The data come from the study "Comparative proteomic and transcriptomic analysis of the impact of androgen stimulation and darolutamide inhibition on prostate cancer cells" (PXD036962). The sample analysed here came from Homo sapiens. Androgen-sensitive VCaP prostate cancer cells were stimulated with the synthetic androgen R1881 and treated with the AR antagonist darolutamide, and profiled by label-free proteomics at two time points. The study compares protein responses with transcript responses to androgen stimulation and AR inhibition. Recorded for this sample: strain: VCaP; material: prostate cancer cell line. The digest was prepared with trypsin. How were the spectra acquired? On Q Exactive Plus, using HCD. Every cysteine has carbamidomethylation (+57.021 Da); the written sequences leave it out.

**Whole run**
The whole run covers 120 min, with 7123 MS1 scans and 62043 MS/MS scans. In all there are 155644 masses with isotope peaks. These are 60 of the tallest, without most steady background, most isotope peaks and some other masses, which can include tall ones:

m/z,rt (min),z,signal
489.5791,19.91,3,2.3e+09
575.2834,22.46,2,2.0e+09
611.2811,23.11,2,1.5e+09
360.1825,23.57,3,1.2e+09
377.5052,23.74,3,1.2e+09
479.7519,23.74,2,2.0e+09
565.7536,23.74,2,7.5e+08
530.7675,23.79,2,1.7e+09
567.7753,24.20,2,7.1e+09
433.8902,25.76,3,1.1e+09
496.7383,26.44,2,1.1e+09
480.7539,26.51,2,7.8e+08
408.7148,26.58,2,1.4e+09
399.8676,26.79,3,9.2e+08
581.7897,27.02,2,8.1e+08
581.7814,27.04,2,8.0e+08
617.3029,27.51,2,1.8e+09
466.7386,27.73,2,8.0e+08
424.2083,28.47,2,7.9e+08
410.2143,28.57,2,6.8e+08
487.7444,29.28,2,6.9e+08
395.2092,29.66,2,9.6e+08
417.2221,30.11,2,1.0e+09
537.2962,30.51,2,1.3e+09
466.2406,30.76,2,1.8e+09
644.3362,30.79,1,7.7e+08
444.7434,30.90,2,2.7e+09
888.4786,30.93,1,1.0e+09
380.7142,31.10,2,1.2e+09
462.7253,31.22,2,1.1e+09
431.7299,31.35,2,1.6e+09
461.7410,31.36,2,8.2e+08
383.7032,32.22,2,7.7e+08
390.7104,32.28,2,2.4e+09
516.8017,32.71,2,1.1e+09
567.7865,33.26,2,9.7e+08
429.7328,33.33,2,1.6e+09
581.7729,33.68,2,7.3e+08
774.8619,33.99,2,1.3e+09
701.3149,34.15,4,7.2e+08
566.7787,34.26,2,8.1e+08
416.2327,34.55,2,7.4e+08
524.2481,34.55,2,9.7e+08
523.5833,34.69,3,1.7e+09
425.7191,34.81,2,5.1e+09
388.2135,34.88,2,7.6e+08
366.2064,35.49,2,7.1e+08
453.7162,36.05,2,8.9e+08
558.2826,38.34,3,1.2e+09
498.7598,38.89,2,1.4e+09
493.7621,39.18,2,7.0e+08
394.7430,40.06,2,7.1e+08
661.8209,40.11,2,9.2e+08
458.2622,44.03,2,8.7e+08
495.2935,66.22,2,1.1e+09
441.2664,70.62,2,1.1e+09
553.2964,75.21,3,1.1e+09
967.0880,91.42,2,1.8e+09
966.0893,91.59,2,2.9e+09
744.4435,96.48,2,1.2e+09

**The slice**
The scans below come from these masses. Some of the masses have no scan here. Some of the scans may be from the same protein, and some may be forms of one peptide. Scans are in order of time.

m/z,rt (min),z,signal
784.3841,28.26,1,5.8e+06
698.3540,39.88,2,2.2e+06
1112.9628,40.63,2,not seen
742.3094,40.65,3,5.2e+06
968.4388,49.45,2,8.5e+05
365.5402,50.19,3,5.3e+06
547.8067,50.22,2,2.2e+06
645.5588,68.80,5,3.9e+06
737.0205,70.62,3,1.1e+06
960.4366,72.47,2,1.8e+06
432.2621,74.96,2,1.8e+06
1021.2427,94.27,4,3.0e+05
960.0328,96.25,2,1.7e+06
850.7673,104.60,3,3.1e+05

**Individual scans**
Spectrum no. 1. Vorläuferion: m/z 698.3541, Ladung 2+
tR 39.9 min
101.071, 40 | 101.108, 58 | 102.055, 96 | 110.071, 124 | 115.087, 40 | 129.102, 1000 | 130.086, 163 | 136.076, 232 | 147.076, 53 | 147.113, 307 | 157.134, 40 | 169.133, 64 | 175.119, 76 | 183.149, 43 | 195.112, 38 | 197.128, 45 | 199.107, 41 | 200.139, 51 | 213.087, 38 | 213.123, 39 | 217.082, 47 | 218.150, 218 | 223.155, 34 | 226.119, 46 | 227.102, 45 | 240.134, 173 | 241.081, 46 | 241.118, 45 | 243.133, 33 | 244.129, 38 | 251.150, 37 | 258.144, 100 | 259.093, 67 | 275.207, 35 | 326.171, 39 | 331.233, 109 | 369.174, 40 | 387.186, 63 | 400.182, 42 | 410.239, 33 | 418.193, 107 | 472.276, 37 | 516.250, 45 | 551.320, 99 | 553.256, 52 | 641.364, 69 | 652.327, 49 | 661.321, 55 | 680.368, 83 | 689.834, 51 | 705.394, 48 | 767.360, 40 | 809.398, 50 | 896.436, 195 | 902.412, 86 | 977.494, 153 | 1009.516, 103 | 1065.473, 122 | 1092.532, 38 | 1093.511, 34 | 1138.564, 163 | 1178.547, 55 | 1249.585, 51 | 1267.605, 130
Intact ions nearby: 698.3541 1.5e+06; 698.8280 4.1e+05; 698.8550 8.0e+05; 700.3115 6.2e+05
Fragment matches: 101.108 a1 | 102.055 imm(E) | 129.102 y1-H2O | 130.086 y1-NH3 | 136.076 imm(Y) | 147.113 y1 | 200.139 y2-H2O | 217.082 SE internal | 218.150 y2 | 240.134 b2-H2O | 241.081 EE-H2O internal | 241.118 b2-NH3 | 243.133 EL internal | 258.144 b2 | 259.093 EE internal | 331.233 y3 | 369.174 b3-H2O | 387.186 b3 | 551.320 y5 | 680.368 y6 | 689.834 prec-NH3++ | 809.398 y7 | 896.436 y8 | 902.412 b8 | 1009.516 y9 | 1065.473 b9 | 1138.564 y10 | 1178.547 b10 | 1249.585 b11 | 1267.605 y11
Candidate: KEELSEEGYLAK
Reliability: almost certain, 99%
Source protein: DNA (cytosine-5)-methyltransferase 1 (DNMT1, P26358)

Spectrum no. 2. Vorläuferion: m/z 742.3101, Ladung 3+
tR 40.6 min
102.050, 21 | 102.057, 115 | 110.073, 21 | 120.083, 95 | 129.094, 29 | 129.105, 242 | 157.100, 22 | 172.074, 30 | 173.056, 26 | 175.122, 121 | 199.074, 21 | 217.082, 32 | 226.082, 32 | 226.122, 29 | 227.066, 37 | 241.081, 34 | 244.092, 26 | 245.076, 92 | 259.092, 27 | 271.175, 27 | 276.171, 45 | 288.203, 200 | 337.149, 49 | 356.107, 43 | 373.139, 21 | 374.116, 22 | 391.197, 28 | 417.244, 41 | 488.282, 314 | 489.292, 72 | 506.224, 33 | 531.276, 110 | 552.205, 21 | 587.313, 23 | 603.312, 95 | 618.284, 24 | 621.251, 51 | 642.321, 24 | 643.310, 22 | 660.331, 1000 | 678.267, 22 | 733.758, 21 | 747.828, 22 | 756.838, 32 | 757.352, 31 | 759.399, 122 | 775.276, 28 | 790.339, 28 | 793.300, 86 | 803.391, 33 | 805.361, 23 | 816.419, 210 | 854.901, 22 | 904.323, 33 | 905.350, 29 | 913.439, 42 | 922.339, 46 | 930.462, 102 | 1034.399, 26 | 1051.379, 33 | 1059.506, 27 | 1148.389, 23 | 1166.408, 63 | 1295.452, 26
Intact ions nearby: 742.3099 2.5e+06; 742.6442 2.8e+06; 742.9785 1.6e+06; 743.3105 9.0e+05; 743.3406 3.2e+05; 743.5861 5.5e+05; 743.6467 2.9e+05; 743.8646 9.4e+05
Fragment matches: 173.056 DG internal | 217.082 DE-CO internal | 226.082 EN-H2O internal | 227.066 DE-H2O internal | 241.081 EE-H2O internal | 244.092 EN internal | 245.076 DE internal | 259.092 EE internal | 271.175 y2-NH3 | 276.171 b2 | 288.203 y2 | 356.107 DEE-H2O internal | 374.116 DEE internal | 391.197 b3 | 417.244 y3 | 488.282 y4 | 506.224 b4 | 603.312 y5 | 621.251 b5 | 642.321 y6-H2O | 643.310 y6-NH3 | 660.331 y6 | 678.267 b6 | 733.758 b13++ | 759.399 y7 | 793.300 b7 | 816.419 y8 | 904.323 b8-H2O | 913.439 y9-NH3 | 922.339 b8 | 930.462 y9 | 1051.379 b9 | 1059.506 y10 | 1148.389 b10-H2O | 1166.408 b10 | 1295.452 b11
Candidate: FKDDDGDEEDENGVGDAELR
Reliability: almost certain, 99%
Source protein: Zinc finger CCHC domain-containing protein 8 (ZCCHC8, Q6NZY4)

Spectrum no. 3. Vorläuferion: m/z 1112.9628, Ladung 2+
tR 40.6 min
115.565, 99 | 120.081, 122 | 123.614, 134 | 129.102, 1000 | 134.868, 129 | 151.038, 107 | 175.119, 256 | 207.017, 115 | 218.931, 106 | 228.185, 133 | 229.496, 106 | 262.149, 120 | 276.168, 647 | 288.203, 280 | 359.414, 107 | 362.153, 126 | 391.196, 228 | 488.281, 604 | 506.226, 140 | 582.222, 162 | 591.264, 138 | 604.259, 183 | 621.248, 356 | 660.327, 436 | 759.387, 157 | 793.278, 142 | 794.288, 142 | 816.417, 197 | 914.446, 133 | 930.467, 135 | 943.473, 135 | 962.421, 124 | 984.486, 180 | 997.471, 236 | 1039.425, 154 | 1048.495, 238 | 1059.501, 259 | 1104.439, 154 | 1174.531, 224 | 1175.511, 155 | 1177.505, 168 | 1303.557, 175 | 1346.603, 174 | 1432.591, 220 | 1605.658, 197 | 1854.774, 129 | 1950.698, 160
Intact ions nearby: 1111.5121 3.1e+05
Same neutral mass as scan 2, in a different charge state and at about the same time. Shared peaks include that scan's b5, y2, y4, y6, y7, y8, y9 and y10.
Fragment matches: 120.081 imm(F) | 175.119 y1 | 276.168 b2 | 288.203 y2 | 391.196 b3 | 488.281 y4 | 506.226 b4 | 621.248 b5 | 660.327 y6 | 759.387 y7 | 816.417 y8 | 930.467 y9 | 1039.425 y19++ | 1059.501 y10 | 1104.439 prec-NH3++ | 1174.531 y11 | 1303.557 y12 | 1432.591 y13
Candidate: FKDDDGDEEDENGVGDAELR
Reliability: almost certain, 99%
Source protein: Zinc finger CCHC domain-containing protein 8 (ZCCHC8, Q6NZY4)

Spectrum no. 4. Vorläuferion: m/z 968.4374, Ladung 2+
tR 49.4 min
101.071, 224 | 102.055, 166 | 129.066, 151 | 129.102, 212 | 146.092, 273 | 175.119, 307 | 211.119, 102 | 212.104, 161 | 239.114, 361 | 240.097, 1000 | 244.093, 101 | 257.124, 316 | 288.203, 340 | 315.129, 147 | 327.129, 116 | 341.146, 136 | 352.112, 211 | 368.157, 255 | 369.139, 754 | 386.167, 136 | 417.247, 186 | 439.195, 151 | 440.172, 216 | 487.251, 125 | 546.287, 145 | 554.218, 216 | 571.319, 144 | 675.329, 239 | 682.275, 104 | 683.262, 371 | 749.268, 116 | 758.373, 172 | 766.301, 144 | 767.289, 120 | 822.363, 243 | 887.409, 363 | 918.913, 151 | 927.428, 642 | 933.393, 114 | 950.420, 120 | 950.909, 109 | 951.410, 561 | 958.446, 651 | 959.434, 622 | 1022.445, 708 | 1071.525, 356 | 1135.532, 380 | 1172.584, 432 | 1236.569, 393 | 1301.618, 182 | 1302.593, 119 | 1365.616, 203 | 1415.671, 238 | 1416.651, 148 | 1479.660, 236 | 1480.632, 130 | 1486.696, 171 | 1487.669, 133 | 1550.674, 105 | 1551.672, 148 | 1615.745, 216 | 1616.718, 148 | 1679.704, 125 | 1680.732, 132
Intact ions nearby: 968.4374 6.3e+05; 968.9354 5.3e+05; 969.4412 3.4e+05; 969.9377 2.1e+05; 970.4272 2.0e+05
Fragment matches: 101.071 a1 | 102.055 imm(E) | 175.119 y1 | 239.114 b2-H2O | 240.097 b2-NH3 | 244.093 NE internal | 257.124 b2 | 288.203 y2 | 315.129 EAN internal | 368.157 b3-H2O | 369.139 b3-NH3 | 386.167 b3 | 417.247 y3 | 439.195 b4-H2O | 440.172 b4-NH3 | 546.287 y4 | 554.218 b5-NH3 | 675.329 y5 | 682.275 b6-H2O | 683.262 b6-NH3 | 822.363 y6 | 887.409 y7-CH4SO | 933.393 y7-H2O | 951.410 y7 | 958.446 y8-CH4SO | 959.434 prec-H2O++ | 1022.445 y8 | 1071.525 y9-CH4SO | 1135.532 y9 | 1172.584 y10-CH4SO | 1236.569 y10 | 1301.618 y11-CH4SO | 1365.616 y11 | 1415.671 y12-CH4SO | 1479.660 y12 | 1486.696 y13-CH4SO | 1615.745 y14-CH4SO
Candidate: QQEANETLAEM(ox)EEELR
Reliability: almost certain, 99%
Source protein: Vesicle transport through interaction with t-SNAREs homolog 1B (VTI1B, Q9UEU0)

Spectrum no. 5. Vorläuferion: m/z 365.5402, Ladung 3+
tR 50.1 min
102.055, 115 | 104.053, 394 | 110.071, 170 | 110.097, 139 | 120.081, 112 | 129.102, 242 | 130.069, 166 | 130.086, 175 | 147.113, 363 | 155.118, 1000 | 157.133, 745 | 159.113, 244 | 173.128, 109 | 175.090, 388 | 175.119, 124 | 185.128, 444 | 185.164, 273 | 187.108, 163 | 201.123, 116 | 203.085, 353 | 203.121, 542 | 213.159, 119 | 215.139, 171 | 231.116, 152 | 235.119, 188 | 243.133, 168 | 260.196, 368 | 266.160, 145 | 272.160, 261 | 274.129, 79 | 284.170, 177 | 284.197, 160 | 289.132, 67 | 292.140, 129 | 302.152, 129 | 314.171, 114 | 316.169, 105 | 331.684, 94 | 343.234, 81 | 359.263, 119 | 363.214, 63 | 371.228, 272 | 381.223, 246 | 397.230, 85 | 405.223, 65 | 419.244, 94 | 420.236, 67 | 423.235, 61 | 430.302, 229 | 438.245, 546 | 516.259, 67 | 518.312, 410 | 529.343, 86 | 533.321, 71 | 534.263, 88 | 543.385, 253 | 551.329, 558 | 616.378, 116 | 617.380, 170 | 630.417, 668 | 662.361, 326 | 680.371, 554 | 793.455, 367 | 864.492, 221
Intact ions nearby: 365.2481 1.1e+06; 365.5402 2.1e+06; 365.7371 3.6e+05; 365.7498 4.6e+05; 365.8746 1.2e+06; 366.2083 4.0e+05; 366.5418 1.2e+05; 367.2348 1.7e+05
Fragment matches: 102.055 imm(E) | 104.053 imm(M) | 110.071 imm(H) | 129.102 y1-H2O | 130.086 y1-NH3 | 147.113 y1 | 203.121 a2 | 231.116 b2 | 266.160 y2-H2O | 284.170 y2 | 292.140 GPH internal | 302.152 b3 | 314.171 ALE internal | 316.169 MAL internal | 331.684 y6-H2O++ | 363.214 y3-H2O | 381.223 y3 | 397.230 y7++ | 405.223 LGPH internal | 420.236 y4-H2O | 438.245 y4 | 551.329 y5 | 662.361 y6-H2O | 680.371 y6 | 793.455 y7 | 864.492 y8
Candidate: VMALELGPHK
Reliability: almost certain, 99%
Source protein: L-xylulose reductase (DCXR, Q7Z4W1)

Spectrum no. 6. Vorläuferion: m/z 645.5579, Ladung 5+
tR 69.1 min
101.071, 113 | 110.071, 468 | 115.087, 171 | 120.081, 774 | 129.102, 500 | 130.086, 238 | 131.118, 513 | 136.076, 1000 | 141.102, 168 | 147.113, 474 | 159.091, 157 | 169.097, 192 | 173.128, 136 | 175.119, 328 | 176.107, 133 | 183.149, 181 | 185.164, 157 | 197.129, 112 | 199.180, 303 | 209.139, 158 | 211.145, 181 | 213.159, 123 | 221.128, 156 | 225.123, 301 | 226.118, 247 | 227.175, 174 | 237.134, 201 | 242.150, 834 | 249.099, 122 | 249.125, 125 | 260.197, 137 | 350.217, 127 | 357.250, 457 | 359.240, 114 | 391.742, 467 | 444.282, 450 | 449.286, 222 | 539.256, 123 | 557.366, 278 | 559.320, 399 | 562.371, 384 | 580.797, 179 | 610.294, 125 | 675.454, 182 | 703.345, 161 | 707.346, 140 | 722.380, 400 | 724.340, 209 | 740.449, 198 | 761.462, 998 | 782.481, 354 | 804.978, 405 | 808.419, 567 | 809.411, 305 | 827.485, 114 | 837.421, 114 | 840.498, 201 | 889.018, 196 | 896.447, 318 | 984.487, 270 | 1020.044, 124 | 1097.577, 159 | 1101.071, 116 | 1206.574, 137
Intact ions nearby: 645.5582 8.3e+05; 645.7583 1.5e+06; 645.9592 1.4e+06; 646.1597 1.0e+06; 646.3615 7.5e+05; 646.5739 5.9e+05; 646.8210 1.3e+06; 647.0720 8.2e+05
Fragment matches: 101.071 imm(Q) | 110.071 imm(H) | 120.081 imm(F) | 129.102 y1-H2O | 130.086 y1-NH3 | 136.076 imm(Y) | 141.102 AP-CO internal | 147.113 y1 | 169.097 AP internal | 183.149 PL-CO internal | 211.145 PL internal | 221.128 FT-CO internal | 225.123 b2-NH3 | 226.118 PQ internal | 242.150 b2 | 249.125 FT internal | 260.197 y2 | 357.250 y3 | 391.742 y7++ | 444.282 y4 | 557.366 y5 | 740.449 PLRPLY internal | 761.462 y13++ | 782.481 y7 | 804.978 y14++ | 840.498 y15++ | 889.018 y16++
Candidate: IQFTSLYHKEEAPASPLRPLYPQISPLK
Reliability: highly likely, 90%
Source protein: Forkhead box protein K1 (FOXK1, P85037)

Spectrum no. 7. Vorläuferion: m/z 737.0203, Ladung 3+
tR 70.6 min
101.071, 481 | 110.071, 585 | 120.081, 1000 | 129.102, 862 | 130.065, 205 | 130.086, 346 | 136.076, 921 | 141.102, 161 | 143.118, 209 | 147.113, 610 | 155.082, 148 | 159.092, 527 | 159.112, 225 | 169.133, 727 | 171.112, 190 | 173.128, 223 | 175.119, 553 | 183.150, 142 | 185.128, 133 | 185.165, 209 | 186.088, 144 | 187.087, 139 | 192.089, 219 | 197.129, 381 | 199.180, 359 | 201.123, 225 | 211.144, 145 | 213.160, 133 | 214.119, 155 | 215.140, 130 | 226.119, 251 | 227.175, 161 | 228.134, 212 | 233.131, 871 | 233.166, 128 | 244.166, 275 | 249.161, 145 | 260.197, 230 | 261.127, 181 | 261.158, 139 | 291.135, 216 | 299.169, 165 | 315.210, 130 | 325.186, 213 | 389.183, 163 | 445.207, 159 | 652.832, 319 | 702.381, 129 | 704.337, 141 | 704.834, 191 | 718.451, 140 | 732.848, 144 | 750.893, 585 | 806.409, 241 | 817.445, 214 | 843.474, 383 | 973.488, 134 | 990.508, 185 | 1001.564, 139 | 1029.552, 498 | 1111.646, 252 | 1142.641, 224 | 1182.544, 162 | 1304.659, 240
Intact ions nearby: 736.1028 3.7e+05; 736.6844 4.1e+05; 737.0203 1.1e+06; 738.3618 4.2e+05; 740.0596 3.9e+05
Fragment matches: 101.071 a1 | 175.119 y1 | 652.832 y12++ | 732.848 y13++ | 1304.659 y12
Candidate: QLDSKGDCQKATDSDLSSPR selected as M+1
Reliability: less likely, 25%
Lower-ranked matches: SSGGGDHWGEGPLPQGVSSRGGK [less likely, 5%]
Source protein: BUD13 homolog (BUD13, Q9BRD0), if the peptide is right

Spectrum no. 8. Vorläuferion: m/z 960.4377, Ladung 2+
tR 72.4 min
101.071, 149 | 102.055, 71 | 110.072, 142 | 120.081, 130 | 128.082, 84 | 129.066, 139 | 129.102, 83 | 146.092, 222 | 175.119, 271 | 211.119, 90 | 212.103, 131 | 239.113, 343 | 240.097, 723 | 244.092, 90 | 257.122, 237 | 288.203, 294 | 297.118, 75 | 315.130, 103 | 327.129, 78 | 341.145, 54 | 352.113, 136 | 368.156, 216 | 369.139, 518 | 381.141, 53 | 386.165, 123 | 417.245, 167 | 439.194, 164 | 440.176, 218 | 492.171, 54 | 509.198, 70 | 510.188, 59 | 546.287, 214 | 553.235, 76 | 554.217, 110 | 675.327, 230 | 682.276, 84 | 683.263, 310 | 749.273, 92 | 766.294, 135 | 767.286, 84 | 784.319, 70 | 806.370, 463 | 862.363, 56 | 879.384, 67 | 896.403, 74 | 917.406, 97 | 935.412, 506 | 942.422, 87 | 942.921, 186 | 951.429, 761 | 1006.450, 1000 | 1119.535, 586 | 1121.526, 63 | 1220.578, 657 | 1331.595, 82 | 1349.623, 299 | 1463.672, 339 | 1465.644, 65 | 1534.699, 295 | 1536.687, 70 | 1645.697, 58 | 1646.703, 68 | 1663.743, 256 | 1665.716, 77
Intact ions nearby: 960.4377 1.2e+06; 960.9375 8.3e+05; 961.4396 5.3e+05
Against scan 4, the neutral mass is about 16.00 Da lighter. Shared peaks include that scan's b2, b3, y1, y2, y3, y4 and y5. Moved by the same mass: that scan's y6 to 806.370, y7 to 935.412, y8 to 1006.450, y9 to 1119.535, y10 to 1220.578.
Fragment matches: 101.071 a1 | 102.055 imm(E) | 175.119 y1 | 239.113 b2-H2O | 240.097 b2-NH3 | 244.092 NE internal | 257.122 b2 | 288.203 y2 | 297.118 EAN-H2O internal | 315.130 EAN internal | 368.156 b3-H2O | 369.139 b3-NH3 | 386.165 b3 | 417.245 y3 | 439.194 b4-H2O | 440.176 b4-NH3 | 546.287 y4 | 553.235 b5-H2O | 554.217 b5-NH3 | 675.327 y5 | 682.276 b6-H2O | 683.263 b6-NH3 | 806.370 y6 | 896.403 y15++ | 917.406 y7-H2O | 935.412 y7 | 951.429 prec-H2O++ | 1006.450 y8 | 1119.535 y9 | 1220.578 y10 | 1349.623 y11 | 1463.672 y12 | 1534.699 y13 | 1646.703 y14-NH3 | 1663.743 y14
Candidate: QQEANETLAEMEEELR
Reliability: almost certain, 99%
Source protein: Vesicle transport through interaction with t-SNAREs homolog 1B (VTI1B, Q9UEU0)

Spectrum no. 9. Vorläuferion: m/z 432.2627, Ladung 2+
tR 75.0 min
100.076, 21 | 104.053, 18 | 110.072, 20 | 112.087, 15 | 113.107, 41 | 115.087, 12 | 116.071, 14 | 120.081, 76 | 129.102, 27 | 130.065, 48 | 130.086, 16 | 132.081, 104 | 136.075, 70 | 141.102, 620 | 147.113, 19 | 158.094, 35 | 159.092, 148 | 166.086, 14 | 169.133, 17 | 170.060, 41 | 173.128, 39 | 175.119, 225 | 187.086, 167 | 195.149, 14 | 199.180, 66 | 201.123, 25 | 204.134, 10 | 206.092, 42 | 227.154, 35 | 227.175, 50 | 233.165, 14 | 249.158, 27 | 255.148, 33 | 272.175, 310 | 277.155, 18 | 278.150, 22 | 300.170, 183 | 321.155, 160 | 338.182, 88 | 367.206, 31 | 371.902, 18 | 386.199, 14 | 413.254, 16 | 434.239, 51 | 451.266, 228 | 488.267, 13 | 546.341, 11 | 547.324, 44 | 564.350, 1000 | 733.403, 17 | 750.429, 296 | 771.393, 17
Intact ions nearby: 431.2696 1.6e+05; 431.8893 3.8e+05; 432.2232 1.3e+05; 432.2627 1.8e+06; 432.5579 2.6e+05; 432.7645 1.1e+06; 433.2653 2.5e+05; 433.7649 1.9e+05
Fragment matches: 112.087 imm(R-NH3) | 136.075 imm(Y) | 158.094 y1-NH3 | 175.119 y1 | 199.180 IL-CO internal | 227.175 IL internal | 249.158 LY-CO internal | 277.155 LY internal | 321.155 y2-NH3 | 338.182 y2 | 413.254 b4 | 434.239 y3-NH3 | 451.266 y3 | 546.341 y4-H2O | 547.324 y4-NH3 | 564.350 y4
Candidate: KNGILYR
Reliability: more likely than not, 80%
Source protein: DNA (cytosine-5)-methyltransferase 1 (DNMT1, P26358), if the peptide is right

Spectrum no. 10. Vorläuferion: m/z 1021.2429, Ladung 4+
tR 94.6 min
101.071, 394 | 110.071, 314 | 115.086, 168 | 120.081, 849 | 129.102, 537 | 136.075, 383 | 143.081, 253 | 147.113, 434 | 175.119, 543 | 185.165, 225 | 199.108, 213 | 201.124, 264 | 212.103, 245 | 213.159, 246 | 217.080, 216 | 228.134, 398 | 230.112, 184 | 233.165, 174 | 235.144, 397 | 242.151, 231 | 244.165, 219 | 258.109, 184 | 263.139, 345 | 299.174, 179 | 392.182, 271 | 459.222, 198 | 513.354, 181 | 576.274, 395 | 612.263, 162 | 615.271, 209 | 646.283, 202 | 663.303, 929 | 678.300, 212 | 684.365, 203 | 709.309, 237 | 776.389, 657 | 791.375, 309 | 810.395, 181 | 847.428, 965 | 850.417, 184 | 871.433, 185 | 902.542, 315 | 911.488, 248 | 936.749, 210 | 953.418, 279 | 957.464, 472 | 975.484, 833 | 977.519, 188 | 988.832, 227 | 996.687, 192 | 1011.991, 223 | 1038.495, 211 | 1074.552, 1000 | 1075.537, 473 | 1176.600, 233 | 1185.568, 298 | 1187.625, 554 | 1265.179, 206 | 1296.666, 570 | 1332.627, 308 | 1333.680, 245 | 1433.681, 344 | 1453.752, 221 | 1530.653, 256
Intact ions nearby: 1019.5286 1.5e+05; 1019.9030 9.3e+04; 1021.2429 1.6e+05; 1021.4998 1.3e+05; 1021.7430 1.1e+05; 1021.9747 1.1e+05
Fragment matches: 101.071 imm(Q) | 115.086 a2 | 120.081 imm(F) | 136.075 imm(Y) | 143.081 b2 | 175.119 y1 | 185.165 IV-CO internal | 201.124 IS internal | 212.103 b3-H2O | 213.159 IV internal | 217.080 SE internal | 228.134 VQ internal | 230.112 b3 | 242.151 QL internal | 258.109 EQ internal | 576.274 y5 | 615.271 b6 | 646.283 y6-NH3 | 663.303 y6 | 776.389 y7 | 847.428 y8 | 957.464 y9-H2O | 975.484 y9 | 1074.552 y10 | 1187.625 y11 | 1530.653 b16
Candidate: AASEQQADTSGGDSPKDESKPPFSYAQLIVQAISSAQDR selected as M+2
Reliability: highly likely, 85%
Source protein: Forkhead box protein K1 (FOXK1, P85037)

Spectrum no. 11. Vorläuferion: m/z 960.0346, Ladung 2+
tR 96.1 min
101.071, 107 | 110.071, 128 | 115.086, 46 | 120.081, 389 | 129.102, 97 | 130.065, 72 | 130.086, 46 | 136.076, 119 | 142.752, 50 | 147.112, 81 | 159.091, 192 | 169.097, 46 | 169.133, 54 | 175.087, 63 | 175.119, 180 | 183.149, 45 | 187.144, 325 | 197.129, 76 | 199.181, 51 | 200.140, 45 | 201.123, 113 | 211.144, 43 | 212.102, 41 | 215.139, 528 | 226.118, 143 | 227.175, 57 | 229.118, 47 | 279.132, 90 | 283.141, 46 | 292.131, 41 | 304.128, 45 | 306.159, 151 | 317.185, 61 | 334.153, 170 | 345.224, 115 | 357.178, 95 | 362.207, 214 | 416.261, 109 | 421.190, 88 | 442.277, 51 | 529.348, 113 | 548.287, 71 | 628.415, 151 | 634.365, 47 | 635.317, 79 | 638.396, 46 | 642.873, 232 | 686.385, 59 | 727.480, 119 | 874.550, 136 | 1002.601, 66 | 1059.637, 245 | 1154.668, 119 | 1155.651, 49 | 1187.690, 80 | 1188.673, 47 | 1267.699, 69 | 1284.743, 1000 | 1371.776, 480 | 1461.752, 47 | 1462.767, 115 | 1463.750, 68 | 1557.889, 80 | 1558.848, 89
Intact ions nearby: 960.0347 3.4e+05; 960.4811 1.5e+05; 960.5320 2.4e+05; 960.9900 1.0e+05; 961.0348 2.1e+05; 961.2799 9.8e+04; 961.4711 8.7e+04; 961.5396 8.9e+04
Fragment matches: 101.071 imm(Q) | 120.081 imm(F) | 159.091 imm(W) | 175.119 y1 | 187.144 a2 | 197.129 b2-H2O | 215.139 b2 | 226.118 PQ internal | 283.141 PQG internal | 306.159 FW-CO internal | 334.153 FW internal | 345.224 y3 | 362.207 b3 | 416.261 y4 | 421.190 FWS internal | 529.348 y5 | 548.287 b4 | 628.415 y6 | 634.365 y12-NH3++ | 635.317 b5 | 642.873 y12++ | 686.385 y13++ | 727.480 y7 | 874.550 y8 | 1002.601 y9 | 1059.637 y10 | 1187.690 y11 | 1284.743 y12 | 1371.776 y13
Candidate: TIFWSPQGQFVVLAGLR
Reliability: almost certain, 99%
Source protein: Eukaryotic translation initiation factor 3 subunit B (EIF3B, P55884)

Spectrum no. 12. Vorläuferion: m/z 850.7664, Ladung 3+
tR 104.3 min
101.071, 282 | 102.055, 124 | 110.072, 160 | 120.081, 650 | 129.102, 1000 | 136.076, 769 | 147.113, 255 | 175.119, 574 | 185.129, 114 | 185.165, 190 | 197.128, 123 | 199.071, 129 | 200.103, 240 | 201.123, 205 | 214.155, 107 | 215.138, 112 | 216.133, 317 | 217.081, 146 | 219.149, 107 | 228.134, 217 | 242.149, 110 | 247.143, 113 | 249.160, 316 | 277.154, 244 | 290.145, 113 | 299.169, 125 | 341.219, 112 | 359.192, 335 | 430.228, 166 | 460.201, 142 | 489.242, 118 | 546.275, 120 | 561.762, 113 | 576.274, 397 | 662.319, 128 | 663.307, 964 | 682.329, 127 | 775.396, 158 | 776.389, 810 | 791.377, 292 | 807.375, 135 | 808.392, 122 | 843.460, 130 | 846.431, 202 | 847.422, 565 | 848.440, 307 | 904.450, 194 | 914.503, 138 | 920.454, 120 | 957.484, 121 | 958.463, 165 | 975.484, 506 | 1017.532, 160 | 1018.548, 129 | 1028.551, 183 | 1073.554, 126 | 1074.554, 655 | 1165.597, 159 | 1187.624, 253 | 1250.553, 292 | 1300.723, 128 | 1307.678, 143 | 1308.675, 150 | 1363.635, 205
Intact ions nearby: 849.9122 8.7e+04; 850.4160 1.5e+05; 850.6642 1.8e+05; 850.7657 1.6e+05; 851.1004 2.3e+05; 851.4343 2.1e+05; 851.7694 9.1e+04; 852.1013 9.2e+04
Fragment matches: 101.071 imm(Q) | 102.055 imm(E) | 120.081 imm(F) | 136.076 imm(Y) | 175.119 y1 | 185.129 AI internal | 200.103 AQ internal | 201.123 IS internal | 214.155 QL-CO internal | 216.133 SK internal | 217.081 a2 | 228.134 VQ internal | 242.149 QL internal | 290.145 y2 | 299.169 VQA internal | 341.219 IVQ internal | 359.192 AISS internal | 460.201 b4 | 489.242 y4 | 561.762 b10++ | 576.274 y5 | 663.307 y6 | 682.329 b12++ | 776.389 y7 | 847.422 y8 | 957.484 y9-H2O | 958.463 y9-NH3 | 975.484 y9 | 1074.554 y10 | 1187.624 y11 | 1250.553 b11 | 1300.723 y12 | 1363.635 b12
Candidate: DESKPPFSYAQLIVQAISSAQDR
Reliability: almost certain, 99%
Source protein: Forkhead box protein K1 (FOXK1, P85037)

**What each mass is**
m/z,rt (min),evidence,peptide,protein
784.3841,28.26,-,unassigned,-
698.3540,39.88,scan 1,KEELSEEGYLAK,DNMT1
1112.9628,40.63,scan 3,FKDDDGDEEDENGVGDAELR,ZCCHC8
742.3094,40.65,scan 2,FKDDDGDEEDENGVGDAELR,ZCCHC8
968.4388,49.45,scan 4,QQEANETLAEM(ox)EEELR,VTI1B
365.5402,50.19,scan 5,VMALELGPHK,DCXR
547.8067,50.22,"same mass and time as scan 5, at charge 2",VMALELGPHK,DCXR
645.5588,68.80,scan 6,IQFTSLYHKEEAPASPLRPLYPQISPLK,FOXK1
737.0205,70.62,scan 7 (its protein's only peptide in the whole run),QLDSKGDCQKATDSDLSSPR selected as M+1 (only a guess),"BUD13, if the peptide is right (rests on one peptide)"
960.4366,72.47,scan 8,QQEANETLAEMEEELR,VTI1B
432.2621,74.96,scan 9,KNGILYR (uncertain),"DNMT1, if the peptide is right"
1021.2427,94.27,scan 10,AASEQQADTSGGDSPKDESKPPFSYAQLIVQAISSAQDR selected as M+2,FOXK1
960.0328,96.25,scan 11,TIFWSPQGQFVVLAGLR,EIF3B
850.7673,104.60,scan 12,DESKPPFSYAQLIVQAISSAQDR,FOXK1

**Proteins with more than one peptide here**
- Scans 6, 10 and 12: 3 peptides of Forkhead box protein K1 (FOXK1, P85037). These scans cover residues 199-226 and 286-324 of its 733 residues.